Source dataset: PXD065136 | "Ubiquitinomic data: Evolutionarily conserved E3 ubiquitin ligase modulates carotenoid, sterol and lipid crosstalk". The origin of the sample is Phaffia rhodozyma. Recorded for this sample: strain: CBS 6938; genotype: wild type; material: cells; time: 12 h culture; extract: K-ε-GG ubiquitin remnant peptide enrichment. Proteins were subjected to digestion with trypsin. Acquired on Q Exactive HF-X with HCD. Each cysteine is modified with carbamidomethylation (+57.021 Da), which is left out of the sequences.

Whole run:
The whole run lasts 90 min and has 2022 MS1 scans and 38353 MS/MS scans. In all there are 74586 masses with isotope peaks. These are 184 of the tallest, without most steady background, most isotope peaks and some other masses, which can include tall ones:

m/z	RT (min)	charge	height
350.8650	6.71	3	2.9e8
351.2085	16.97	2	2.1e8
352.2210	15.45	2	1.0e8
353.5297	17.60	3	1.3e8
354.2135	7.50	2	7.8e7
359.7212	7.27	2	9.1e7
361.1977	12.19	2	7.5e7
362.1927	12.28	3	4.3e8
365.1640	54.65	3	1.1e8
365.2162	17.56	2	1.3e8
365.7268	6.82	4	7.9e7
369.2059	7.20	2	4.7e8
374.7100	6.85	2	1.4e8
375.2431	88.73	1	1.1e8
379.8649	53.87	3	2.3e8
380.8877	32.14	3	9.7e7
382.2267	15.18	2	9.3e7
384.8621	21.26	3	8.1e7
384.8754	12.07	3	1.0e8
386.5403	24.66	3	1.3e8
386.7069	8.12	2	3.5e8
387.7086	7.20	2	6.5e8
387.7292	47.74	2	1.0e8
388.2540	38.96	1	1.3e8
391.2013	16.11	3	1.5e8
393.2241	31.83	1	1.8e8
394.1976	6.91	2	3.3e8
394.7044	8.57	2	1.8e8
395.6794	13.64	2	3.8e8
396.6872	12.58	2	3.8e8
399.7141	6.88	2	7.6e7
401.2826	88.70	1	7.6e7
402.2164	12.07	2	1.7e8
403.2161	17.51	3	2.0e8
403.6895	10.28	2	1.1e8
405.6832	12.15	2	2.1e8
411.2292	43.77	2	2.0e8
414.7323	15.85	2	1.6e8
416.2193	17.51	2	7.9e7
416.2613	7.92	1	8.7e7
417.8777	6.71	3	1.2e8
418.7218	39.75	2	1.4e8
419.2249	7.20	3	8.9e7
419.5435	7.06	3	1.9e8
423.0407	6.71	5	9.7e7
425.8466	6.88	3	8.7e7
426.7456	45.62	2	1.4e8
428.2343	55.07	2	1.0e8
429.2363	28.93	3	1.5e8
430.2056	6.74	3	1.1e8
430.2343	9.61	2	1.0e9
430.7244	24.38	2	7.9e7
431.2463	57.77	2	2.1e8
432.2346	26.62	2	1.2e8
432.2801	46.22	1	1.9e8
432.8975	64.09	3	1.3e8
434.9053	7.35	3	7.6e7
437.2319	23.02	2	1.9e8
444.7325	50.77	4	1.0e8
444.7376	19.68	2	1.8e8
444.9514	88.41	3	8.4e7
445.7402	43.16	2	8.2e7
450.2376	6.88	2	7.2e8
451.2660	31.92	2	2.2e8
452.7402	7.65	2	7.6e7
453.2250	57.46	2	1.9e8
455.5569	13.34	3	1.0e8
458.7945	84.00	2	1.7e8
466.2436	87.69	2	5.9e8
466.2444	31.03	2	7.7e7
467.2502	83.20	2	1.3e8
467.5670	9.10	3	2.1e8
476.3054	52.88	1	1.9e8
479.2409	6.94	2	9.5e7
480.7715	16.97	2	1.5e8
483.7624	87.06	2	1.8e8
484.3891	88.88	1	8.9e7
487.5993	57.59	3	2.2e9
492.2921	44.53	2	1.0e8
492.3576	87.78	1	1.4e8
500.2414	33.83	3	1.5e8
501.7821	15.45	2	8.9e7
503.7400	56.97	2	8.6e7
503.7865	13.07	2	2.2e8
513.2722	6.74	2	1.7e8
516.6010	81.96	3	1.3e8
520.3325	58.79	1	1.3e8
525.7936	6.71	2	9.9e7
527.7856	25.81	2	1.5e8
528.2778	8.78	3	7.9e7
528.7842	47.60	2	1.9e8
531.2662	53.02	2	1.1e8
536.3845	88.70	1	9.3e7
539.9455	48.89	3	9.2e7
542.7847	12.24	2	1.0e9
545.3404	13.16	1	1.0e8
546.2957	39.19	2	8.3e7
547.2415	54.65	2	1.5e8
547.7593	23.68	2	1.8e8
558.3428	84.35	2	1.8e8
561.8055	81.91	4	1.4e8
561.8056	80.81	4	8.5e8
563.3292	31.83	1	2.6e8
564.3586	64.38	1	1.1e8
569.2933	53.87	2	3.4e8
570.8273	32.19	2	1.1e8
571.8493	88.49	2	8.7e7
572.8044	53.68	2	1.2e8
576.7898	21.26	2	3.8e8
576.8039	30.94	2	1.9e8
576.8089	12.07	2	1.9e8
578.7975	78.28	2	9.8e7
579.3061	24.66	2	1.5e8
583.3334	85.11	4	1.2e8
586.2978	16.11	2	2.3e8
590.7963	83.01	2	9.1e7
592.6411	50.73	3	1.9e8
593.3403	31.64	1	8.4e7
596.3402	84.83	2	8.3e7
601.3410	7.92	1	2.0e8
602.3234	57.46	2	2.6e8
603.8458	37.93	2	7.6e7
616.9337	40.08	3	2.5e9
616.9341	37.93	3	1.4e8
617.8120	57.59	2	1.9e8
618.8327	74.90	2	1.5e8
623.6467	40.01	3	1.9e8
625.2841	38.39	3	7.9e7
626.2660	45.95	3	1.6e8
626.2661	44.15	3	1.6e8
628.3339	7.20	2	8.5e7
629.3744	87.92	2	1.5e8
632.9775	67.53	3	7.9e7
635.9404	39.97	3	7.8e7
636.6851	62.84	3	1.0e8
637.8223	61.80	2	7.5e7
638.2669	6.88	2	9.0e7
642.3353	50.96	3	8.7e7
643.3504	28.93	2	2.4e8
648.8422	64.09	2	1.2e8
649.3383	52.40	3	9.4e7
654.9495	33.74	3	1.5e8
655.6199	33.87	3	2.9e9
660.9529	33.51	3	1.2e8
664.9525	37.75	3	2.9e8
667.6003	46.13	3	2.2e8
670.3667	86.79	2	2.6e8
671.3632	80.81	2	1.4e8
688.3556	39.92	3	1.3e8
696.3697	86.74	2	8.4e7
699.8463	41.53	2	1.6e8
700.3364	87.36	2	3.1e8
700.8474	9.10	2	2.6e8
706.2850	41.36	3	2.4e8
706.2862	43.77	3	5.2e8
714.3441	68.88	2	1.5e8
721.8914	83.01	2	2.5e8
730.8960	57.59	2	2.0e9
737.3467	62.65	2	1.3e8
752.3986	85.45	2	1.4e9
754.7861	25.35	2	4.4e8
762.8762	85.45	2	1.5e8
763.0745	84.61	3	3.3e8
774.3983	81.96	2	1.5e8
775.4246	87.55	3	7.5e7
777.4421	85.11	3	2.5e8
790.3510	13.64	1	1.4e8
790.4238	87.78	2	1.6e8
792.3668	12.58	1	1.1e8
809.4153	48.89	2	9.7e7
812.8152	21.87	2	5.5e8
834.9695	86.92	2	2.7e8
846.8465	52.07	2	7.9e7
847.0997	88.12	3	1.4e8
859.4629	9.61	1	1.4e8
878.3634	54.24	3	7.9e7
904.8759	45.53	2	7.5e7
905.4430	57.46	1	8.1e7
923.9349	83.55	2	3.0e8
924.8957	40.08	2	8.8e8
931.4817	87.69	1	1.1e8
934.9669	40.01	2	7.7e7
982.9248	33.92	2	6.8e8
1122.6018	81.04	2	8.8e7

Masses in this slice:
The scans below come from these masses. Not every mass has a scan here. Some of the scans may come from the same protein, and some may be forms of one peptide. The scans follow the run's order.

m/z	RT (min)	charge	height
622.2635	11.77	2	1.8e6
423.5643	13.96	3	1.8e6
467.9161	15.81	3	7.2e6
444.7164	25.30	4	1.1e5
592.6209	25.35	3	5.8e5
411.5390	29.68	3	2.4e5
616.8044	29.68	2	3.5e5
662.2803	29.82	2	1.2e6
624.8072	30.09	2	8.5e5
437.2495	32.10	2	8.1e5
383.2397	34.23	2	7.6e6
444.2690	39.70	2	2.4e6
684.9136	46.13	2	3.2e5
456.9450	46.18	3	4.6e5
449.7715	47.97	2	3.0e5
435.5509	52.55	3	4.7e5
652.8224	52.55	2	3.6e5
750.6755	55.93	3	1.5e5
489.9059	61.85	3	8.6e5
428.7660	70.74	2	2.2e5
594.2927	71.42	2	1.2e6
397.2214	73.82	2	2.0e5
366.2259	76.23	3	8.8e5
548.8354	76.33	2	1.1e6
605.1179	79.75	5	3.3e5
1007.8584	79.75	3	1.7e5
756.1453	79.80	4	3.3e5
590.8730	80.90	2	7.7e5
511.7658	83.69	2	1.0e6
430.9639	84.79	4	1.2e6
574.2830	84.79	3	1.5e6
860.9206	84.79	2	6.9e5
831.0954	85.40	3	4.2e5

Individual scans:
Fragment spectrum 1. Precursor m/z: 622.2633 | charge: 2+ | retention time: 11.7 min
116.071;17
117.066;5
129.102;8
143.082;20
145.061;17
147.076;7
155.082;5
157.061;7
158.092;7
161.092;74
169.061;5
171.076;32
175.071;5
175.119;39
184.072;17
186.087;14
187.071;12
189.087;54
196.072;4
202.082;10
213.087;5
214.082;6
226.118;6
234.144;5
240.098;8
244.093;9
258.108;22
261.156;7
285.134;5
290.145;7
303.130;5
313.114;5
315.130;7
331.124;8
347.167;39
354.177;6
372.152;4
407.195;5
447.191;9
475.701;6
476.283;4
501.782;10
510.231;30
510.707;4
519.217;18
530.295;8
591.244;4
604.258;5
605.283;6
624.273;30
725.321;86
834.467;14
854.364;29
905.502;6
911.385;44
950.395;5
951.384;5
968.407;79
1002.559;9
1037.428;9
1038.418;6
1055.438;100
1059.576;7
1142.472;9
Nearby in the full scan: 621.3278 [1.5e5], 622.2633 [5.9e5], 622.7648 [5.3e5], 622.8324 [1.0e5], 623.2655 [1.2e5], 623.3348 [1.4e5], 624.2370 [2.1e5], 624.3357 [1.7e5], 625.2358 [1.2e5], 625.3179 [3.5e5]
Ranked matches:
  TSSGGETNYGDR	firm, 99%
Protein: Uncharacterized protein (A0A0F7STM7, Phaffia rhodozyma)
Peak labels:
- 1055.438: y10
- 725.321: y6
- 968.407: y9
- 161.092: a2
- 189.087: b2
- 911.385: y8
- 175.119: y1
- 347.167: y3
- 171.076: b2-18
- 624.273: y5
- 510.231: y4
- 854.364: y7
- 258.108: b3-18
- 519.217: y10-18(2+)
- 145.061: SG internal
- 184.072: SGG-18 internal
- 187.071: GE internal
- 202.082: SGG internal
- 1037.428: y10-18
- 1142.472: y11
- 447.191: y8-18(2+)
- 244.093: GGE internal
- 331.124: SGGE internal
- 158.092: y1-17
- 147.076: SS-28 internal
- 315.130: b4-18
- 157.061: SS-18 internal
- 290.145: y2
- 1038.418: y10-17
- 475.701: y9-18(2+)
- 175.071: SS internal
- 117.066: SG-28 internal
- 950.395: y9-18
- 951.384: y9-17
- 169.061: GE-18 internal
- 372.152: b5-18

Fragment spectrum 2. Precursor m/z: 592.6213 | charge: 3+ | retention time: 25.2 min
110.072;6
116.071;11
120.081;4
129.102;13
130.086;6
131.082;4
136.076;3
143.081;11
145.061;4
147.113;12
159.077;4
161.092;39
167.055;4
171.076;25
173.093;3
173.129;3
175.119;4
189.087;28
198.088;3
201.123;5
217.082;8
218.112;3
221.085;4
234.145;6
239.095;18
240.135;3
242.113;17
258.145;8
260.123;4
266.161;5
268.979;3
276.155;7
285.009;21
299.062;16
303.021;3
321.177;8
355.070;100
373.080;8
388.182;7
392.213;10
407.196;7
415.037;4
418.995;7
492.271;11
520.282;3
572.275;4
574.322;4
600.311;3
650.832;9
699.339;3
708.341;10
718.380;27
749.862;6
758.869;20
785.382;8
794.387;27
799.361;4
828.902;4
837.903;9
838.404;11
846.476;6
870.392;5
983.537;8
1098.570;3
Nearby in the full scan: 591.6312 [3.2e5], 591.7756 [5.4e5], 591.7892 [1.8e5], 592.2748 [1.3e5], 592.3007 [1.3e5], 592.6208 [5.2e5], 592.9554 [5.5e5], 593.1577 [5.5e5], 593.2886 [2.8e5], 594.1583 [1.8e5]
Ranked matches:
  TSATDTTDHKPTLMEK	firm, 99%
Protein: Uncharacterized protein (A0A0F7STM7, Phaffia rhodozyma)
Peak labels:
- 161.092: a2
- 189.087: b2
- 718.380: y6
- 794.387: y14(2+)
- 171.076: b2-18
- 758.869: y13(2+)
- 242.113: b3-18
- 129.102: y1-18
- 147.113: y1
- 492.271: y8(2+)
- 838.404: y15(2+) M+1
- 708.341: y12(2+)
- 837.903: y15(2+)
- 650.832: y11(2+)
- 258.145: y2-18
- 983.537: y8
- 785.382: y14-18(2+)
- 217.082: TD internal
- 276.155: y2
- 407.196: y3
- 749.862: y13-18(2+)
- 110.072: imm H
- 846.476: y7
- 130.086: y1-17
- 266.161: HK internal
- 260.123: b3
- 159.077: SA internal
- 131.082: SA-28 internal
- 572.275: PTLME internal
- 828.902: y15-18(2+)
- 173.093: AT internal
- 699.339: y12-18(2+)
- 520.282: y4
- 1098.570: y9
- 600.311: y10(2+)

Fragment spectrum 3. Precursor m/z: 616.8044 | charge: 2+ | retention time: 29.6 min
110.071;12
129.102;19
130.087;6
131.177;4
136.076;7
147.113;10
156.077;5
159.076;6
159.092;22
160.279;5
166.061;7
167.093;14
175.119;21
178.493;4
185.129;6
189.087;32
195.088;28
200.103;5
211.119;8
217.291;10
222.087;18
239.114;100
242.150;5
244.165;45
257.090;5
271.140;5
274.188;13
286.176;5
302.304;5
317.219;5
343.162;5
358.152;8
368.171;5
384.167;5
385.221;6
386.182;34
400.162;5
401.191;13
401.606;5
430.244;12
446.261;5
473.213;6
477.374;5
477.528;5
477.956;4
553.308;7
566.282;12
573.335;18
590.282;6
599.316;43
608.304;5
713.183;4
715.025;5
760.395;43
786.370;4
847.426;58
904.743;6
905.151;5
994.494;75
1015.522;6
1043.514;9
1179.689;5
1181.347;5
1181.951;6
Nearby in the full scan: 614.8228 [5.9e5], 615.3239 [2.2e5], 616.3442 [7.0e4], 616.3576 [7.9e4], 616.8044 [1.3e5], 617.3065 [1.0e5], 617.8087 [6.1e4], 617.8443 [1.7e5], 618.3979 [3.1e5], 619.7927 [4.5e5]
Ranked matches:
  THFSPSLSNSR	good, 90%
Protein: Zn(2)-C6 fungal-type DNA-binding domain (A0A0F7SQU0, Phaffia rhodozyma)
Peak labels:
- 239.114: b2
- 994.494: y9
- 847.426: y8
- 760.395: y7
- 386.182: b3
- 175.119: y1
- 566.282: y10(2+)
- 110.071: imm H
- 211.119: a2
- 473.213: b4
- 368.171: b3-18

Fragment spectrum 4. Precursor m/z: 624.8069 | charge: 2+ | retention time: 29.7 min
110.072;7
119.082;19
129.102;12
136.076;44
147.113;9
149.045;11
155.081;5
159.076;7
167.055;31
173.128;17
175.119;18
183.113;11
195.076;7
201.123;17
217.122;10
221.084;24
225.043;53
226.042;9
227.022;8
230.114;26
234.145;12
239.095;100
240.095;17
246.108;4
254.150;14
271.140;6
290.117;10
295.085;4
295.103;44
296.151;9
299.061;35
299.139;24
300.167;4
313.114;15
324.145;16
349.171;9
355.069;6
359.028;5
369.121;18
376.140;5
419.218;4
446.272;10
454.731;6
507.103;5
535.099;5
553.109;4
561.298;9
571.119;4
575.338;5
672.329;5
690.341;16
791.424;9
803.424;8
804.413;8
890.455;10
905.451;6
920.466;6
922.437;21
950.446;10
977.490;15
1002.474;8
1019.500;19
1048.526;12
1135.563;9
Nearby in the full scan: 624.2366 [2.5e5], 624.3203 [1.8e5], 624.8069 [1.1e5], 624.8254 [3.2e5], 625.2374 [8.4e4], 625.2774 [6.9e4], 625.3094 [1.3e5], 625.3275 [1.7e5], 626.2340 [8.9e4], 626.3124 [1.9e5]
Ranked matches:
  TQNTNDLIDSK	good, 90%
Protein: Uncharacterized protein (A0A0F7STM7, Phaffia rhodozyma)
Peak labels:
- 230.114: b2
- 1019.500: y9
- 234.145: y2
- 129.102: y1-18
- 147.113: y1
- 349.171: y3
- 804.413: y7
- 1002.474: y9-17
- 905.451: y8
- 575.338: y5

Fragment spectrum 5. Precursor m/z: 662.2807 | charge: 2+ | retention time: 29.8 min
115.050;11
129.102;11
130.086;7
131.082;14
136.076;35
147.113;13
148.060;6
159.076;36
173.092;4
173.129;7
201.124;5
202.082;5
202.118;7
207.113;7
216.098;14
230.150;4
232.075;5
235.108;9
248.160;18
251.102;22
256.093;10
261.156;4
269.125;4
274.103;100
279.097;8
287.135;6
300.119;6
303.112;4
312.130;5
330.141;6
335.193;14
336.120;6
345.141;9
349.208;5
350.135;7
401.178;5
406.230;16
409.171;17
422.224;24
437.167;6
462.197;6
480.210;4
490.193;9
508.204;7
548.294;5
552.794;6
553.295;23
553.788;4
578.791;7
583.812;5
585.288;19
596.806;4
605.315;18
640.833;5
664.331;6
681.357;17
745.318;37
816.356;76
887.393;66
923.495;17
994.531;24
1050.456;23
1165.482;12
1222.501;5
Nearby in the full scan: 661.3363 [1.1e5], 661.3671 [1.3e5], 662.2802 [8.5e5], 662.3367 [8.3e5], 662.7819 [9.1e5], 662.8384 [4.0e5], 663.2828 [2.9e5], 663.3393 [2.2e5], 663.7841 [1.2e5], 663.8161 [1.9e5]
Ranked matches:
  TGDYAACYSSTK	firm, 99%
Protein: Predicted short chain-type dehydrogenase (A0A0F7SG31, Phaffia rhodozyma)
Peak labels:
- 274.103: b3
- 816.356: y7
- 887.393: y8
- 745.318: y6
- 159.076: b2
- 136.076: imm Y
- 422.224: y4
- 1050.456: y9
- 251.102: YS internal
- 585.288: y5
- 248.160: y2
- 409.171: a4
- 335.193: y3
- 131.082: a2
- 147.113: y1
- 1165.482: y10
- 129.102: y1-18
- 256.093: b3-18
- 235.108: YA internal
- 490.193: b5-18
- 279.097: DY internal
- 508.204: b5
- 207.113: YA-28 internal
- 130.086: y1-17
- 350.135: DYA internal
- 336.120: GDY internal
- 437.167: b4
- 1222.501: y11
- 232.075: AC internal
- 303.112: AAC internal
- 230.150: y2-18
- 480.210: a5

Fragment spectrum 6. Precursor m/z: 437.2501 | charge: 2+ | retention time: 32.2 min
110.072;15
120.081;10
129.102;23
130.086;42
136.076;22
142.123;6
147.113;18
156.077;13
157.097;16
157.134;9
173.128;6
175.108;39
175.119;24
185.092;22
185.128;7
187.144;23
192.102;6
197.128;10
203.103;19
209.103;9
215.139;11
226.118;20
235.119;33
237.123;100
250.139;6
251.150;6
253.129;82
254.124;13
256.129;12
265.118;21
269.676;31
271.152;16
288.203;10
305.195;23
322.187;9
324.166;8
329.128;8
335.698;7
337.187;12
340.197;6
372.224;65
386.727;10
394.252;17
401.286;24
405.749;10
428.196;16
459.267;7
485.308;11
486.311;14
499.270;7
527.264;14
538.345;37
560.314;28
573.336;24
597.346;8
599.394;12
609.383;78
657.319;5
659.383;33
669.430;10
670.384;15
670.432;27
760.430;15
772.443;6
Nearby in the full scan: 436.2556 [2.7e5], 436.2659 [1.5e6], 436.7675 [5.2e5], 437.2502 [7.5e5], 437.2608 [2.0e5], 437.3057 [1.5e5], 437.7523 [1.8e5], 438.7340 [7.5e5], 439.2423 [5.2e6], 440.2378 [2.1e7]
Ranked matches:
  TYAHLLR	firm, 99%
Protein: Ypt/Rab-specific GTPase-activating protein GYP7 and related proteins (A0A0F7SVH8, Phaffia rhodozyma)
Peak labels:
- 237.123: a2
- 609.383: y5
- 538.345: y4
- 269.676: y4(2+)
- 401.286: y3
- 175.119: y1
- 305.195: y5(2+)
- 136.076: imm Y
- 265.118: b2
- 110.072: imm H
- 288.203: y2
- 386.727: y6(2+)
- 322.187: AHL internal
- 772.443: y6

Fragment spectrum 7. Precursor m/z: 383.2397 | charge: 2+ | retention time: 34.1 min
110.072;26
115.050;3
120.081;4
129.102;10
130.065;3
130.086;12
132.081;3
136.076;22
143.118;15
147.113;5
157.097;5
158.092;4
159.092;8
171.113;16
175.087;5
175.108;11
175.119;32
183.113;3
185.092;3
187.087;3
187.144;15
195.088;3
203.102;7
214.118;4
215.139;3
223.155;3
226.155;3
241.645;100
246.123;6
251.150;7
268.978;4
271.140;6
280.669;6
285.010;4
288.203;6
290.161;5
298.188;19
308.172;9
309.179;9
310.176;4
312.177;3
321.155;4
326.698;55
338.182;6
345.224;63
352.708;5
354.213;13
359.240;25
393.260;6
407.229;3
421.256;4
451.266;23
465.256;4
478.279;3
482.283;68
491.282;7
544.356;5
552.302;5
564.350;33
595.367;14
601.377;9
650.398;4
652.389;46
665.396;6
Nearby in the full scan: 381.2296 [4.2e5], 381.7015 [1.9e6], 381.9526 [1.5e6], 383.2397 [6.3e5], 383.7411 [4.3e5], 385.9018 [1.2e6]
Ranked matches:
  LGLHGLR	firm, 98%
Protein: ADP-ribosylation factor (A0A0F7ST88, Phaffia rhodozyma)
Peak labels:
- 241.645: y4(2+)
- 482.283: y4
- 345.224: y3
- 326.698: y6(2+)
- 652.389: y6
- 175.119: y1
- 110.072: imm H
- 298.188: y5(2+)
- 171.113: b2
- 143.118: a2
- 595.367: y5
- 308.172: GLH internal
- 251.150: LH internal
- 393.260: a4
- 288.203: y2
- 158.092: y1-17
- 465.256: y4-17
- 421.256: b4
- 223.155: LH-28 internal
- 195.088: HG internal
- 478.279: b5

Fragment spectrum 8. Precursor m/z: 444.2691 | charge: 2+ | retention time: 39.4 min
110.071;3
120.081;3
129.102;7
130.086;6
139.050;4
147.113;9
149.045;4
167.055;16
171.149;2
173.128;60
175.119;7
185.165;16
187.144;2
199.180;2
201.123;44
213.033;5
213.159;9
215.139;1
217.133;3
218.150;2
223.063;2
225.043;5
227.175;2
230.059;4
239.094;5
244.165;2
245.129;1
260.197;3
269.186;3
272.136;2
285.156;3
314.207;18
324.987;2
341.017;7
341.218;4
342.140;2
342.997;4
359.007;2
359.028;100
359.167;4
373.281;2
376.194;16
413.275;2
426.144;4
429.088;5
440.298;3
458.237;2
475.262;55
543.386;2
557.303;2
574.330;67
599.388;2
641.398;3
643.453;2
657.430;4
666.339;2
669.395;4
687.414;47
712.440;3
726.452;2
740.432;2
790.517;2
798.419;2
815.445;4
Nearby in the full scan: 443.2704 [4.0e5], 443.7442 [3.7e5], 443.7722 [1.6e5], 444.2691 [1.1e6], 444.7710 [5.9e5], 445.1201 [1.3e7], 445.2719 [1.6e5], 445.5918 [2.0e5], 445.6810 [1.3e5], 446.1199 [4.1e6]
Ranked matches:
  SLIVVSNR	firm, 99%
Protein: alpha,alpha-trehalose-phosphate synthase (UDP-forming) (A0A0F7SU38, Phaffia rhodozyma)
Peak labels:
- 574.330: y5
- 173.128: a2
- 475.262: y4
- 687.414: y6
- 201.123: b2
- 314.207: b3
- 185.165: IV-28 internal
- 376.194: y3
- 213.159: IV internal
- 175.119: y1
- 359.167: y3-17
- 272.136: y2-17
- 458.237: y4-17
- 413.275: b4
- 199.180: LI-28 internal
- 557.303: y5-17
- 227.175: LI internal

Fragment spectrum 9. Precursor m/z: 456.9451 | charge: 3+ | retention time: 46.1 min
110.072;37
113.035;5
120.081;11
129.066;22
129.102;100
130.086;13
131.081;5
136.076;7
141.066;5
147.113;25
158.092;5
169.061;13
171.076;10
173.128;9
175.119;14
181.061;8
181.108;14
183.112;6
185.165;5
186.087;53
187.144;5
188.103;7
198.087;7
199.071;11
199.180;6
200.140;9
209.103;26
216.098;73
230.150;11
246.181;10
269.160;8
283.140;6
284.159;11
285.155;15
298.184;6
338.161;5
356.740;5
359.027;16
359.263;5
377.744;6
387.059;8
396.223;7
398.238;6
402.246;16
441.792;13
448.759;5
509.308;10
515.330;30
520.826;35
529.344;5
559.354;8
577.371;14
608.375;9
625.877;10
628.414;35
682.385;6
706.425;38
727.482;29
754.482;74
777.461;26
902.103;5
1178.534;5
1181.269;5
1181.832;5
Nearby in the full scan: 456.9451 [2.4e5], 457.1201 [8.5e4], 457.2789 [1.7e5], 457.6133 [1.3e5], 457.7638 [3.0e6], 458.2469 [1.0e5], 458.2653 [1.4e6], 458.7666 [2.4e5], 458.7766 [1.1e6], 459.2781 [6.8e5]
Ranked matches:
  TNIGTKPGQLLVK	firm, 99%
Protein: Uncharacterized protein (A0A0F7SJA4, Phaffia rhodozyma)
Peak labels:
- 129.102: y1-18
- 754.482: y7
- 216.098: b2
- 520.826: y10(2+)
- 147.113: y1
- 577.371: y11(2+)
- 130.086: y1-17
- 441.792: y8(2+)
- 199.071: b2-17
- 246.181: y2
- 509.308: PGQLL internal
- 625.877: y12-17(2+)
- 608.375: PGQLLV internal
- 198.087: b2-18
- 396.223: PGQL internal
- 188.103: a2
- 377.744: y7(2+)
- 283.140: PGQ internal
- 359.263: y3
Probably co-isolated: GQVIILNR (2+), giving y1 175.119, b2 186.087, b3 285.155, b4 398.238, y3 402.246, y4 515.330, y5 628.414, y6 727.482

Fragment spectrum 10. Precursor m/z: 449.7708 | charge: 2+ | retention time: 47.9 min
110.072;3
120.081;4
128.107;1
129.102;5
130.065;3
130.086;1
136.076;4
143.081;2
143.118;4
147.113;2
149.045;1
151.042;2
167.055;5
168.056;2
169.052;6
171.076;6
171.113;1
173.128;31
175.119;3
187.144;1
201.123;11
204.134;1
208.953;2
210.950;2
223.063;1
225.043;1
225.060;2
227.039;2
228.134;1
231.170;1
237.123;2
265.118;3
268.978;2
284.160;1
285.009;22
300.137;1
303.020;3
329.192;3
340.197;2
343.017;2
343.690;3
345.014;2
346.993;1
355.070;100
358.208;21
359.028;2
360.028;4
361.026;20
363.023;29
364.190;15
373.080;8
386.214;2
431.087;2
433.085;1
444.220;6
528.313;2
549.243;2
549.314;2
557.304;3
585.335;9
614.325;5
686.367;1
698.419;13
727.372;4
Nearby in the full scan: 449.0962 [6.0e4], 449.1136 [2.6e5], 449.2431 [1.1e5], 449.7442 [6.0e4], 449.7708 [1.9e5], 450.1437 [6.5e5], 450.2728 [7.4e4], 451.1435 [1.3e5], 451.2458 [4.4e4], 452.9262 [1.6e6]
Ranked matches:
  TVLGGLPGGK	firm, 99%
Protein: ARID/BRIGHT DNA-binding domain (A0A0F7SET4, Phaffia rhodozyma)
Peak labels:
- 173.128: a2
- 358.208: y4
- 698.419: y8
- 201.123: b2
- 585.335: y7
- 129.102: y1-18
- 147.113: y1
- 528.313: y6
- 340.197: y4-18
- 130.086: y1-17
- 228.134: LGG internal
- 204.134: y2

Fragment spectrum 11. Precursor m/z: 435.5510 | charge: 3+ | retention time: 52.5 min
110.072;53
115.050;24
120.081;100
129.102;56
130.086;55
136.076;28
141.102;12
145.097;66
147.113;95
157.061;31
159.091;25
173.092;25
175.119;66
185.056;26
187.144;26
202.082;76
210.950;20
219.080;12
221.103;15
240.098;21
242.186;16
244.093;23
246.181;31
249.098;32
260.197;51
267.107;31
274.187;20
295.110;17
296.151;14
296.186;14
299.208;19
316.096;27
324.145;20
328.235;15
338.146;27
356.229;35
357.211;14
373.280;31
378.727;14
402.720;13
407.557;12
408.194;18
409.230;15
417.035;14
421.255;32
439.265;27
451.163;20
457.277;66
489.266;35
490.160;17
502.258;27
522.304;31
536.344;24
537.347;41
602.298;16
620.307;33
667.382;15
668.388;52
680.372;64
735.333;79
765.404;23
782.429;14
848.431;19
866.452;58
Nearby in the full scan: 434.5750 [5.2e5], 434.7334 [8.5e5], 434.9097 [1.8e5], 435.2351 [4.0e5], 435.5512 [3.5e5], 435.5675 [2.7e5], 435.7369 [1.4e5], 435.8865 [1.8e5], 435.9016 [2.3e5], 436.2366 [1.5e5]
Ranked matches:
  TAEHWGTTFVR	firm, 99%
Protein: alpha,alpha-trehalose-phosphate synthase (UDP-forming) (A0A0F7SU38, Phaffia rhodozyma)
Peak labels:
- 120.081: imm F
- 145.097: a2
- 175.119: y1
- 680.372: y6
- 866.452: y7
- 110.072: imm H
- 421.255: y3
- 522.304: y4
- 502.258: y8(2+)
- 338.146: AEH internal
- 173.092: b2
- 159.091: imm W
- 274.187: y2
- 602.298: y10(2+)

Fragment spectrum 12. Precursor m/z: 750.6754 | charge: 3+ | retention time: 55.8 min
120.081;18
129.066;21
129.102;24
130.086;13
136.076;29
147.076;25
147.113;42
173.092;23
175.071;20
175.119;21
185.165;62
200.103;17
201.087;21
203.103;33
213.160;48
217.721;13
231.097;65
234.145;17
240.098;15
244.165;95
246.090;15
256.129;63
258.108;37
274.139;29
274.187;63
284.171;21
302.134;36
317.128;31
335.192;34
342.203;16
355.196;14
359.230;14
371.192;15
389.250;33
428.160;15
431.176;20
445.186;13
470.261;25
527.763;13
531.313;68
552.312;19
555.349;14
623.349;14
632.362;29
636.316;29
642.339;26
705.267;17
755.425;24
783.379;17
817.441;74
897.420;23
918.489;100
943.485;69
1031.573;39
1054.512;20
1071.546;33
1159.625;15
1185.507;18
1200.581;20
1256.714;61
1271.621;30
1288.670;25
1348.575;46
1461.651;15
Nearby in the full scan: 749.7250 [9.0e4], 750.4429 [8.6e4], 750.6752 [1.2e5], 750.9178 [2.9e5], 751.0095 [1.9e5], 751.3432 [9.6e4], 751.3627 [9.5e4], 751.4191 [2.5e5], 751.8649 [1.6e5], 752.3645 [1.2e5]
Ranked matches:
  SSVAQNMAIYCQNCAYK(gg)K	firm, 99%
Protein: Cysteine-rich PDZ-binding protein (A0A0F7SUB0, Phaffia rhodozyma)
Peak labels:
- 256.129: b3-18
- 1348.575: y9
- 147.113: y1
- 389.250: y2
- 317.128: NMA internal
- 274.139: b3
- 136.076: imm Y
- 147.076: a2
- 129.102: y1-18
- 897.420: y6
- 175.071: b2
- 552.312: y3
- 1185.507: y8
- 783.379: y5
- 1461.651: y10
- 623.349: y4
- 130.086: y1-17
- 445.186: AQNM internal
Probably co-isolated: VLEQLTGQTPVTSK (2+), giving b2 213.160, y2 234.145, y3 335.192, b3 342.203, b4 470.261, y5 531.313, y6 632.362, y8 817.441, y9 918.489, y10 1031.573, y11 1159.625, y12 1288.670

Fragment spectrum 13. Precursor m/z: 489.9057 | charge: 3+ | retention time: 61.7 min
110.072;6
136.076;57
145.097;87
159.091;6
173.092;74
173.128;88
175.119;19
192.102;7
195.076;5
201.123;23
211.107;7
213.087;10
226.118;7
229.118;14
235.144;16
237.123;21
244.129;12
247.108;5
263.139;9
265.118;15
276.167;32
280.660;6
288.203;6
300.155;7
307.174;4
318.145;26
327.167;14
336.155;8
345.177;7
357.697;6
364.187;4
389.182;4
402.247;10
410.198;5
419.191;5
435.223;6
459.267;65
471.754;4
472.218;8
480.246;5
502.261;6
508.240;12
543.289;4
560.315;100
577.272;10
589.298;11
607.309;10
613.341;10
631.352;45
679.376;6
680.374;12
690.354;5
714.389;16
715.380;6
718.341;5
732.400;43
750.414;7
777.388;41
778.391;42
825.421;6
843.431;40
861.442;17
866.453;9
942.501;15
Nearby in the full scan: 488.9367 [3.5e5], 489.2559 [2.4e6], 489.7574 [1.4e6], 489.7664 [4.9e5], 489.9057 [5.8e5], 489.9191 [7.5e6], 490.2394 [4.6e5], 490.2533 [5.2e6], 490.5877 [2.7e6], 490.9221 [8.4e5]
Against scan 11, this peptide measures about 163.06 Da heavier. The peaks in common include that scan's y1, y6, y7 and y8(2+). Shifted by that mass: scan 11's b2 to 336.155 (b3 here).
Ranked matches:
  YTAEHWGTTFVR	good, 85%
  anything else	speculative, 15%
Protein: alpha,alpha-trehalose-phosphate synthase (UDP-forming) (A0A0F7SU38, Phaffia rhodozyma)
Peak labels:
- 136.076: imm Y
- 318.145: b3-18
- 237.123: a2
- 175.119: y1
- 265.118: b2
- 680.374: y6
- 866.453: y7
- 336.155: b3
- 110.072: imm H
- 159.091: imm W
- 502.261: y8(2+)
- 247.108: b2-18

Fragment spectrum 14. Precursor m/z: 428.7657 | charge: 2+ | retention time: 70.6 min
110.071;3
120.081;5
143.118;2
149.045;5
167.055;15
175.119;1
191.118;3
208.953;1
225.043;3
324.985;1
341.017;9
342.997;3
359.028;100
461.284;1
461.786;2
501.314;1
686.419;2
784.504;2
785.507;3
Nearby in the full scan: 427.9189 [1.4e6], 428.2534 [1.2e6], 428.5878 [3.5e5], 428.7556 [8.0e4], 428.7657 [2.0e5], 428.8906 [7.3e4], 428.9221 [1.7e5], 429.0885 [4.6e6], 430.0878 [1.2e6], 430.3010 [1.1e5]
Ranked matches:
  GIGLELVR	good, 90%
Protein: Predicted short chain-type dehydrogenase (A0A0F7SG31, Phaffia rhodozyma)
Peak labels:
- 686.419: y6
- 143.118: a2
- 175.119: y1

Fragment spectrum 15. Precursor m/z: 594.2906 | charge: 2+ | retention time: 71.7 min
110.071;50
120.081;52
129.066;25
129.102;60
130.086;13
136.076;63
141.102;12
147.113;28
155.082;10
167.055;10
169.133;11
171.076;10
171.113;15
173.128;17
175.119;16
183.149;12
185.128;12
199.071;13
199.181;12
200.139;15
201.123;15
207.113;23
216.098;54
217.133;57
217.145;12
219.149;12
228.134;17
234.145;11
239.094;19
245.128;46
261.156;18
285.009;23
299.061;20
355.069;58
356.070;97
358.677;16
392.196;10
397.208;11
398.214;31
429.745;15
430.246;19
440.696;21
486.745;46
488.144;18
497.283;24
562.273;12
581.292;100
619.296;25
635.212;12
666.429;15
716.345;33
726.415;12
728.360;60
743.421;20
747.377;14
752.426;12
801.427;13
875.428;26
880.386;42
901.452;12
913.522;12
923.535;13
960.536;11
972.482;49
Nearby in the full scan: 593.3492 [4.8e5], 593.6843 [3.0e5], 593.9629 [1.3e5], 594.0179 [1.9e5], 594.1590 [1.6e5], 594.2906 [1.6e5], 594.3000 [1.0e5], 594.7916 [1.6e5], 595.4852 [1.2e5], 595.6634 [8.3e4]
Ranked matches:
  TNPFFPSYSK	firm, 99%
Protein: Zn(2)-C6 fungal-type DNA-binding domain (A0A0F7SQU0, Phaffia rhodozyma)
Peak labels:
- 581.292: y5
- 136.076: imm Y
- 129.102: y1-18
- 728.360: y6
- 216.098: b2
- 120.081: imm F
- 972.482: y8
- 486.745: y8(2+)
- 147.113: y1
- 875.428: y7
- 199.071: b2-17
- 130.086: y1-17
- 397.208: y3
- 234.145: y2
- 392.196: PFF internal
Probably co-isolated: KVTPPTQLGIFVVHNK (3+), giving y2 261.156, y3 398.214, y4 497.283, y6 743.421, b7 752.426, y8 913.522

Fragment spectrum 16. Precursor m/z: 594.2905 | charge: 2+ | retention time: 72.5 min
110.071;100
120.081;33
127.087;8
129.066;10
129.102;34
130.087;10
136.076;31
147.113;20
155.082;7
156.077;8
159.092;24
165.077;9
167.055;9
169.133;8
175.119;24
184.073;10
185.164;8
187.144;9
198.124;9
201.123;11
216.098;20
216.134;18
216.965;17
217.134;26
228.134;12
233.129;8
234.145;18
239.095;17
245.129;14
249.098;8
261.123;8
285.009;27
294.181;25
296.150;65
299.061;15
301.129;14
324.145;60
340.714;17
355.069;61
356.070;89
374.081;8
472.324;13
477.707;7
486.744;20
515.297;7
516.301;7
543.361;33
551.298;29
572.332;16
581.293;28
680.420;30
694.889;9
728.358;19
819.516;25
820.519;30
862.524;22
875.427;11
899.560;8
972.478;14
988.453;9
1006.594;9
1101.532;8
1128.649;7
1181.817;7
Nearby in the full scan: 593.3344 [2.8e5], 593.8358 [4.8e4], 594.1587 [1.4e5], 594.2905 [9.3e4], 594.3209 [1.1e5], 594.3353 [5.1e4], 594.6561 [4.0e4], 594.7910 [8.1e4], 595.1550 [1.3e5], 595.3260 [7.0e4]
Same precursor as scan 15. Recurring here: that scan's b2, y1, y2, y5, y6, y7, y8 and y8(2+).
Ranked matches:
  TNPFFPSYSK	firm, 99%
Protein: Zn(2)-C6 fungal-type DNA-binding domain (A0A0F7SQU0, Phaffia rhodozyma)
Peak labels:
- 129.102: y1-18
- 120.081: imm F
- 136.076: imm Y
- 581.293: y5
- 147.113: y1
- 216.098: b2
- 486.744: y8(2+)
- 728.358: y6
- 216.134: y2-18
- 234.145: y2
- 972.478: y8
- 875.427: y7
- 130.087: y1-17

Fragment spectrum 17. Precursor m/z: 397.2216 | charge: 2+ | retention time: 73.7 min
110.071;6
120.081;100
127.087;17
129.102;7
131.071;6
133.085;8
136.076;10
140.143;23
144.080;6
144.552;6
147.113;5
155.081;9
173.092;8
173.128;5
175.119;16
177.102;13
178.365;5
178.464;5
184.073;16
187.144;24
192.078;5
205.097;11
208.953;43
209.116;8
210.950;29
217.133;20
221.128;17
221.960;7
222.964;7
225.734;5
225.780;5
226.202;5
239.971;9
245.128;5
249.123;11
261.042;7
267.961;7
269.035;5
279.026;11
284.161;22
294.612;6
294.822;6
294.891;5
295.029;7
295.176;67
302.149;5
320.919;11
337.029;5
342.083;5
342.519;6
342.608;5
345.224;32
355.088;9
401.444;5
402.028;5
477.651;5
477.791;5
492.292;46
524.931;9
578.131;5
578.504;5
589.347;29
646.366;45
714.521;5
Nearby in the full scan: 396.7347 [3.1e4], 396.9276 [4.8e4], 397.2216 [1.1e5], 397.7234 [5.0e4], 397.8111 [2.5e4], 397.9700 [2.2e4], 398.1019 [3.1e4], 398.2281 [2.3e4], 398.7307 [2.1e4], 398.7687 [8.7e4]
Ranked matches:
  FGPFGIR	firm, 99%
Protein: Arginase deacetylase (A0A0F7SKD8, Phaffia rhodozyma)
Peak labels:
- 120.081: imm F
- 295.176: y5(2+)
- 492.292: y4
- 646.366: y6
- 345.224: y3
- 589.347: y5
- 217.133: PF-28 internal
- 127.087: GP-28 internal
- 175.119: y1
- 177.102: a2
- 205.097: b2
- 155.081: GP internal
- 302.149: b3
- 245.128: PF internal

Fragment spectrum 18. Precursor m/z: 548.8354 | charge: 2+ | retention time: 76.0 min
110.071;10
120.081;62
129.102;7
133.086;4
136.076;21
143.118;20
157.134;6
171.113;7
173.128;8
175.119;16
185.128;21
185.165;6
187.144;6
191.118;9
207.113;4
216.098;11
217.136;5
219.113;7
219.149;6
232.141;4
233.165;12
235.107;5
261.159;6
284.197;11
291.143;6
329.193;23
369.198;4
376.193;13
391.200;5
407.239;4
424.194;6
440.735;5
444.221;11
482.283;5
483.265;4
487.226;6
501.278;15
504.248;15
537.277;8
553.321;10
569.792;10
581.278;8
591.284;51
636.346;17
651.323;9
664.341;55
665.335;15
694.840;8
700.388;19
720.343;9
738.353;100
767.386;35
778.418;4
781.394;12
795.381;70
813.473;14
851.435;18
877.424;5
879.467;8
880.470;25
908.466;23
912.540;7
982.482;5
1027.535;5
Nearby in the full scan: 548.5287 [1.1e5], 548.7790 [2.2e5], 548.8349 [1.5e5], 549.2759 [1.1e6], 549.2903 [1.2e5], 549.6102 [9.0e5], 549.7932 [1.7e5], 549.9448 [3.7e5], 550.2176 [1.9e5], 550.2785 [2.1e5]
Ranked matches:
  IAVLFALHGR	firm, 99%
Protein: Uncharacterized protein (A0A0F7SGA6, Phaffia rhodozyma)
Peak labels:
- 120.081: imm F
- 185.128: b2
- 700.388: y6
- 175.119: y1
- 813.473: y7
- 284.197: b3
- 110.071: imm H
- 553.321: y5
- 912.540: y8
- 157.134: a2
- 482.283: y4
- 407.239: y7(2+)
- 369.198: y3
- 232.141: y2

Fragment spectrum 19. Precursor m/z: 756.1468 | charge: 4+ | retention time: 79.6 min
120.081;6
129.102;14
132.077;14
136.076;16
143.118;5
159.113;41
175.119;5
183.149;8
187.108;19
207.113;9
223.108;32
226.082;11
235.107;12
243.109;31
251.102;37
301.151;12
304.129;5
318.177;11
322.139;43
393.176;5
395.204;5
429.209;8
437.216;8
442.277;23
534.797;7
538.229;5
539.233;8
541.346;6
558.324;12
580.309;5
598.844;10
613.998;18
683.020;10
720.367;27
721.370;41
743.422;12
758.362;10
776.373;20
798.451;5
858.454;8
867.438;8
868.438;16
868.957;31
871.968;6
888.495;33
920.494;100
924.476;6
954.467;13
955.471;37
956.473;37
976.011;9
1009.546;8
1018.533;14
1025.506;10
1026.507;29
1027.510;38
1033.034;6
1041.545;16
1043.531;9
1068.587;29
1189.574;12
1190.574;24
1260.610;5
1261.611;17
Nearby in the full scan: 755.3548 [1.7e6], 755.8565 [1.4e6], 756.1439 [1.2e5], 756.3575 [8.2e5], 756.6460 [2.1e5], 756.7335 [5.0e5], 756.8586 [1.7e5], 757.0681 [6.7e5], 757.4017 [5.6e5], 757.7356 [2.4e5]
Ranked matches:
  YAHVGTFPIGIEPNQFHEGLQKPSVQK	good, 90%
Protein: alpha,alpha-trehalose-phosphate synthase (UDP-forming) (A0A0F7SU38, Phaffia rhodozyma)
Peak labels:
- 868.957: y15(2+)
- 776.373: b7
- 136.076: imm Y
- 1018.533: y18(2+)
- 129.102: y1-18
- 558.324: y5
- 235.107: b2
- 758.362: b7-18
- 1043.531: b10
- 207.113: a2
- 437.216: b8(2+)
- 924.476: y16-18(2+)
- 120.081: imm F
Probably co-isolated: SVNQPM(ox)QTGIKPIDAMVPIGR (3+), giving y1 175.119, b2 187.108, b3 301.151, b4 429.209, y4 442.277, y5 541.346, y7 743.422, y8 858.454, y10 1068.587

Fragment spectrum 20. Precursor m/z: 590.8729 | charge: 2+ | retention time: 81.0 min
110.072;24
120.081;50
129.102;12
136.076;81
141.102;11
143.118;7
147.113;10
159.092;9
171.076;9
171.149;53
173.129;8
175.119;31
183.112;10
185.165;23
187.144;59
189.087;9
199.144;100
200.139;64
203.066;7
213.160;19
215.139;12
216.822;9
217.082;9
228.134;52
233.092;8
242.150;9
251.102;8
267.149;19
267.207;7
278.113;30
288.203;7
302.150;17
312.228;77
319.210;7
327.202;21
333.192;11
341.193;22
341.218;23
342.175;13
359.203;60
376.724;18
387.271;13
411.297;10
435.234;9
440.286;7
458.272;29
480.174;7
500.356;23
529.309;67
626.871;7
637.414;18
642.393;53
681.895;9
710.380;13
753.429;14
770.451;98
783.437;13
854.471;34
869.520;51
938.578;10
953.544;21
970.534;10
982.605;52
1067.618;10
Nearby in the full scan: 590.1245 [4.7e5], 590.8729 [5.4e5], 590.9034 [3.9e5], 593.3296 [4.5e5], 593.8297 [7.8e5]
Ranked matches:
  VVLVQLAVPSR	firm, 99%
Protein: alpha,alpha-trehalose-phosphate synthase (UDP-forming) (A0A0F7SU38, Phaffia rhodozyma)
Peak labels:
- 199.144: b2
- 770.451: y7
- 312.228: b3
- 529.309: y5
- 200.139: VQ-28 internal
- 359.203: y3
- 171.149: a2
- 642.393: y6
- 982.605: y9
- 228.134: VQ internal
- 869.520: y8
- 175.119: y1
- 458.272: y4
- 185.165: VL-28 internal
- 341.218: LVQ internal
- 341.193: y3-18
- 213.160: VL internal
- 376.724: y7-18(2+)
- 753.429: y7-17
- 342.175: y3-17
- 411.297: b4
- 242.150: QL internal
- 440.286: VLVQ internal

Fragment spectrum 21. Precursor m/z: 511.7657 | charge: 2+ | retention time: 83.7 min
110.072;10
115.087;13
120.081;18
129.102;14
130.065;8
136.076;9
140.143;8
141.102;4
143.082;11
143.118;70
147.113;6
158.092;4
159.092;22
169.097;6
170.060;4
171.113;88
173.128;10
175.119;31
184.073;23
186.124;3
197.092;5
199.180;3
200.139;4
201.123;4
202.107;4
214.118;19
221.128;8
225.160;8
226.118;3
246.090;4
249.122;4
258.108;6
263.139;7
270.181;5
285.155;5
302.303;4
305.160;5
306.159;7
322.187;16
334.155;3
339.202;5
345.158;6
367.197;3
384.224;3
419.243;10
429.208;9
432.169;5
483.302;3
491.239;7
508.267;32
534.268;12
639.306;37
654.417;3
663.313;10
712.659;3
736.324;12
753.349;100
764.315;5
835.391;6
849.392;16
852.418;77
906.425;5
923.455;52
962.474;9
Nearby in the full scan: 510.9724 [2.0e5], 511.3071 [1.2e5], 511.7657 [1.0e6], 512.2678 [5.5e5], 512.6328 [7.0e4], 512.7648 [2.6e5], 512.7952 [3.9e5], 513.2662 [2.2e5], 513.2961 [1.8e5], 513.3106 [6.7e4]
Ranked matches:
  VAVNMWFR	firm, 99%
Protein: Predicted short chain-type dehydrogenase (A0A0F7SG31, Phaffia rhodozyma)
Peak labels:
- 753.349: y5
- 171.113: b2
- 852.418: y6
- 143.118: a2
- 923.455: y7
- 639.306: y4
- 508.267: y3
- 175.119: y1
- 159.092: imm W
- 214.118: VN internal
- 120.081: imm F
- 322.187: y2
- 736.324: y5-17
- 306.159: WF-28 internal
- 491.239: y3-17
- 835.391: y6-17
- 345.158: VNM internal
- 270.181: b3
- 285.155: AVN internal
- 432.169: NMW internal
- 305.160: y2-17
- 906.425: y7-17
- 246.090: NM internal
- 158.092: y1-17
- 384.224: b4
- 186.124: VN-28 internal
- 334.155: WF internal
- 367.197: b4-17

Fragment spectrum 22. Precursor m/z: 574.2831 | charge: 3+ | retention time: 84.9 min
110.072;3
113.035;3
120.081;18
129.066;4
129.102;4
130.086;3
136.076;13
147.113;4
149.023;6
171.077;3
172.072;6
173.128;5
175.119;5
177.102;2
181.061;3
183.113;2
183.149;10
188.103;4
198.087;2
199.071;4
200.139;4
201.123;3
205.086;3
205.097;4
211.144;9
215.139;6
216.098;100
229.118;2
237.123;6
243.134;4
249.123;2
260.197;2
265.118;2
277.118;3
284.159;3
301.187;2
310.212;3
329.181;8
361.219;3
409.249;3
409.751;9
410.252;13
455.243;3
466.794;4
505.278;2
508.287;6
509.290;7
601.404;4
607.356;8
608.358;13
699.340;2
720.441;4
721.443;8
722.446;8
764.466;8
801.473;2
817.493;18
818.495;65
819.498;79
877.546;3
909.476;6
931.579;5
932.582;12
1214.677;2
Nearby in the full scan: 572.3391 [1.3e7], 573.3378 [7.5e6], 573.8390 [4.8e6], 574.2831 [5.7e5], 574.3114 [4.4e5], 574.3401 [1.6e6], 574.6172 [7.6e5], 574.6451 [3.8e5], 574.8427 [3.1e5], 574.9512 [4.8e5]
Ranked matches:
  FGTVEFMPIHFMHK	good, 90%
Protein: alpha,alpha-trehalose-phosphate synthase (UDP-forming) (A0A0F7SU38, Phaffia rhodozyma)
Peak labels:
- 120.081: imm F
- 909.476: y7
- 147.113: y1
- 129.102: y1-18
- 205.097: b2
- 455.243: y7(2+)
- 110.072: imm H
- 130.086: y1-17
- 699.340: y5
- 177.102: a2
Probably co-isolated: TNLPIVFSVR (2+), giving y1 175.119, b2 216.098, b3 329.181, y3 361.219, y4 508.287, y5 607.356, y6 720.441, y7 817.493

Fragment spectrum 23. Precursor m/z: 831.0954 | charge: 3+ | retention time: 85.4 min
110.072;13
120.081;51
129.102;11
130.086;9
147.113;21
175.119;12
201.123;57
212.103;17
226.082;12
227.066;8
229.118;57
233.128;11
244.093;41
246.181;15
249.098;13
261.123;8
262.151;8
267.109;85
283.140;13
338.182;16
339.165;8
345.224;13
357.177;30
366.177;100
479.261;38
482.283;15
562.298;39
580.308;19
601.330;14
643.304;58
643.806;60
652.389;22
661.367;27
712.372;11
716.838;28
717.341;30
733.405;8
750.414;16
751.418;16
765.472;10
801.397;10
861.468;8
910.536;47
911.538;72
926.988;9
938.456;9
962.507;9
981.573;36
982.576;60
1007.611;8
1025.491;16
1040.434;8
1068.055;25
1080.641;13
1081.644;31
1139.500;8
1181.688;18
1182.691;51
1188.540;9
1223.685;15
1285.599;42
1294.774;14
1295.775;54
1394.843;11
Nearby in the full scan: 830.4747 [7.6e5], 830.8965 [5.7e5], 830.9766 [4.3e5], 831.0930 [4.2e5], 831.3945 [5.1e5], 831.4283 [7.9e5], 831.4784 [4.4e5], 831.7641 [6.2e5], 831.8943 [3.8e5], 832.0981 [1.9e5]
Relative to scan 7, the neutral mass is about 1725.80 Da heavier. Recurring here: that scan's y1, y3, y4 and y6.
Ranked matches:
  QDLPNAMNAAEITDK(gg)LGLHGLR	firm, 99%
Protein: ADP-ribosylation factor (A0A0F7ST88, Phaffia rhodozyma)
Peak labels:
- 244.093: b2
- 357.177: b3
- 1068.055: y19(2+)
- 652.389: y6
- 1223.685: y10
- 482.283: y4
- 345.224: y3
- 110.072: imm H
- 226.082: b2-18
- 175.119: y1
- 712.372: y19(3+)
- 765.472: y7
- 926.988: y16(2+)
- 962.507: y17(2+)
- 227.066: b2-17
- 733.405: y12(2+)
- 861.468: y15(2+)
- 1007.611: y8
- 339.165: b3-18

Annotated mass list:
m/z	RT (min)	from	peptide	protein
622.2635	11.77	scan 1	TSSGGETNYGDR	Uncharacterized protein (A0A0F7STM7)
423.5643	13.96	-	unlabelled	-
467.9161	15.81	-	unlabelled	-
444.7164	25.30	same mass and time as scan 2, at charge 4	TSATDTTDHKPTLMEK	Uncharacterized protein (A0A0F7STM7)
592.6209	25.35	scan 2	TSATDTTDHKPTLMEK	Uncharacterized protein (A0A0F7STM7)
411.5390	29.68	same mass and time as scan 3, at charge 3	THFSPSLSNSR	Zn(2)-C6 fungal-type DNA-binding domain (A0A0F7SQU0)
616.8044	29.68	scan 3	THFSPSLSNSR	Zn(2)-C6 fungal-type DNA-binding domain (A0A0F7SQU0)
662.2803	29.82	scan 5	TGDYAACYSSTK	Predicted short chain-type dehydrogenase (A0A0F7SG31)
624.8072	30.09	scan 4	TQNTNDLIDSK	Uncharacterized protein (A0A0F7STM7)
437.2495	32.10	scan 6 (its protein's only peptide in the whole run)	TYAHLLR	Ypt/Rab-specific GTPase-activating protein GYP7 and related proteins (A0A0F7SVH8) (rests on one peptide)
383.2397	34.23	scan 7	LGLHGLR	ADP-ribosylation factor (A0A0F7ST88)
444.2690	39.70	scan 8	SLIVVSNR	alpha,alpha-trehalose-phosphate synthase (UDP-forming) (A0A0F7SU38)
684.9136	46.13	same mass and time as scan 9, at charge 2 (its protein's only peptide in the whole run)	TNIGTKPGQLLVK	Uncharacterized protein (A0A0F7SJA4) (rests on one peptide)
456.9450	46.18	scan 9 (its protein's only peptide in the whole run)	TNIGTKPGQLLVK	Uncharacterized protein (A0A0F7SJA4) (rests on one peptide)
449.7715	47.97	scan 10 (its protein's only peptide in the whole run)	TVLGGLPGGK	ARID/BRIGHT DNA-binding domain (A0A0F7SET4) (rests on one peptide)
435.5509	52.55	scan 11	TAEHWGTTFVR	alpha,alpha-trehalose-phosphate synthase (UDP-forming) (A0A0F7SU38)
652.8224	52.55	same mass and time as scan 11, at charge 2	TAEHWGTTFVR	alpha,alpha-trehalose-phosphate synthase (UDP-forming) (A0A0F7SU38)
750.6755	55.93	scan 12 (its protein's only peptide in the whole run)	SSVAQNMAIYCQNCAYK(gg)K	Cysteine-rich PDZ-binding protein (A0A0F7SUB0) (rests on one peptide)
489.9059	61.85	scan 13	YTAEHWGTTFVR	alpha,alpha-trehalose-phosphate synthase (UDP-forming) (A0A0F7SU38)
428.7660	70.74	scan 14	GIGLELVR	Predicted short chain-type dehydrogenase (A0A0F7SG31)
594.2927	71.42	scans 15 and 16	TNPFFPSYSK	Zn(2)-C6 fungal-type DNA-binding domain (A0A0F7SQU0)
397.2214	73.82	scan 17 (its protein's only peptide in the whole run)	FGPFGIR	Arginase deacetylase (A0A0F7SKD8) (rests on one peptide)
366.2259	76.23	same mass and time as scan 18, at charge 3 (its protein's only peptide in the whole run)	IAVLFALHGR	Uncharacterized protein (A0A0F7SGA6) (rests on one peptide)
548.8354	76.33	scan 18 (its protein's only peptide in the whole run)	IAVLFALHGR	Uncharacterized protein (A0A0F7SGA6) (rests on one peptide)
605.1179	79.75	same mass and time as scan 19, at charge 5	YAHVGTFPIGIEPNQFHEGLQKPSVQK	alpha,alpha-trehalose-phosphate synthase (UDP-forming) (A0A0F7SU38)
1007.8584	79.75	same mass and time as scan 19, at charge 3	YAHVGTFPIGIEPNQFHEGLQKPSVQK	alpha,alpha-trehalose-phosphate synthase (UDP-forming) (A0A0F7SU38)
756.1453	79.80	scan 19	YAHVGTFPIGIEPNQFHEGLQKPSVQK	alpha,alpha-trehalose-phosphate synthase (UDP-forming) (A0A0F7SU38)
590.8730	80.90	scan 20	VVLVQLAVPSR	alpha,alpha-trehalose-phosphate synthase (UDP-forming) (A0A0F7SU38)
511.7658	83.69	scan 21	VAVNMWFR	Predicted short chain-type dehydrogenase (A0A0F7SG31)
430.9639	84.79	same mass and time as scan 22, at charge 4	FGTVEFMPIHFMHK	alpha,alpha-trehalose-phosphate synthase (UDP-forming) (A0A0F7SU38)
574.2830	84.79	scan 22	FGTVEFMPIHFMHK	alpha,alpha-trehalose-phosphate synthase (UDP-forming) (A0A0F7SU38)
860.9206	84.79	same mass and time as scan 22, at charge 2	FGTVEFMPIHFMHK	alpha,alpha-trehalose-phosphate synthase (UDP-forming) (A0A0F7SU38)
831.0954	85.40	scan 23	QDLPNAMNAAEITDK(gg)LGLHGLR	ADP-ribosylation factor (A0A0F7ST88)

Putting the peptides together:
- Scans 1, 2 and 4: 3 peptides of Uncharacterized protein (A0A0F7STM7, Phaffia rhodozyma). These scans cover residues 24-35, 234-244 and 291-306 of its 311 residues.
- Scans 3, 15 and 16: 2 peptides of Zn(2)-C6 fungal-type DNA-binding domain (A0A0F7SQU0, Phaffia rhodozyma). These scans cover residues 60-70 and 452-461 of its 491 residues.
- Scans 5, 14 and 21: 3 peptides of Predicted short chain-type dehydrogenase (A0A0F7SG31, Phaffia rhodozyma). These scans cover residues 12-19 and 161-180 of its 255 residues.
- Scans 7 and 23: 2 peptides of ADP-ribosylation factor (A0A0F7ST88, Phaffia rhodozyma). These scans cover residues 128-149 of its 181 residues.
- Scans 8, 11, 13, 19, 20 and 22: 6 peptides of alpha,alpha-trehalose-phosphate synthase (UDP-forming) (A0A0F7SU38, Phaffia rhodozyma). These scans cover residues 10-17, 283-309, 357-367, 391-404 and 503-514 of its 539 residues.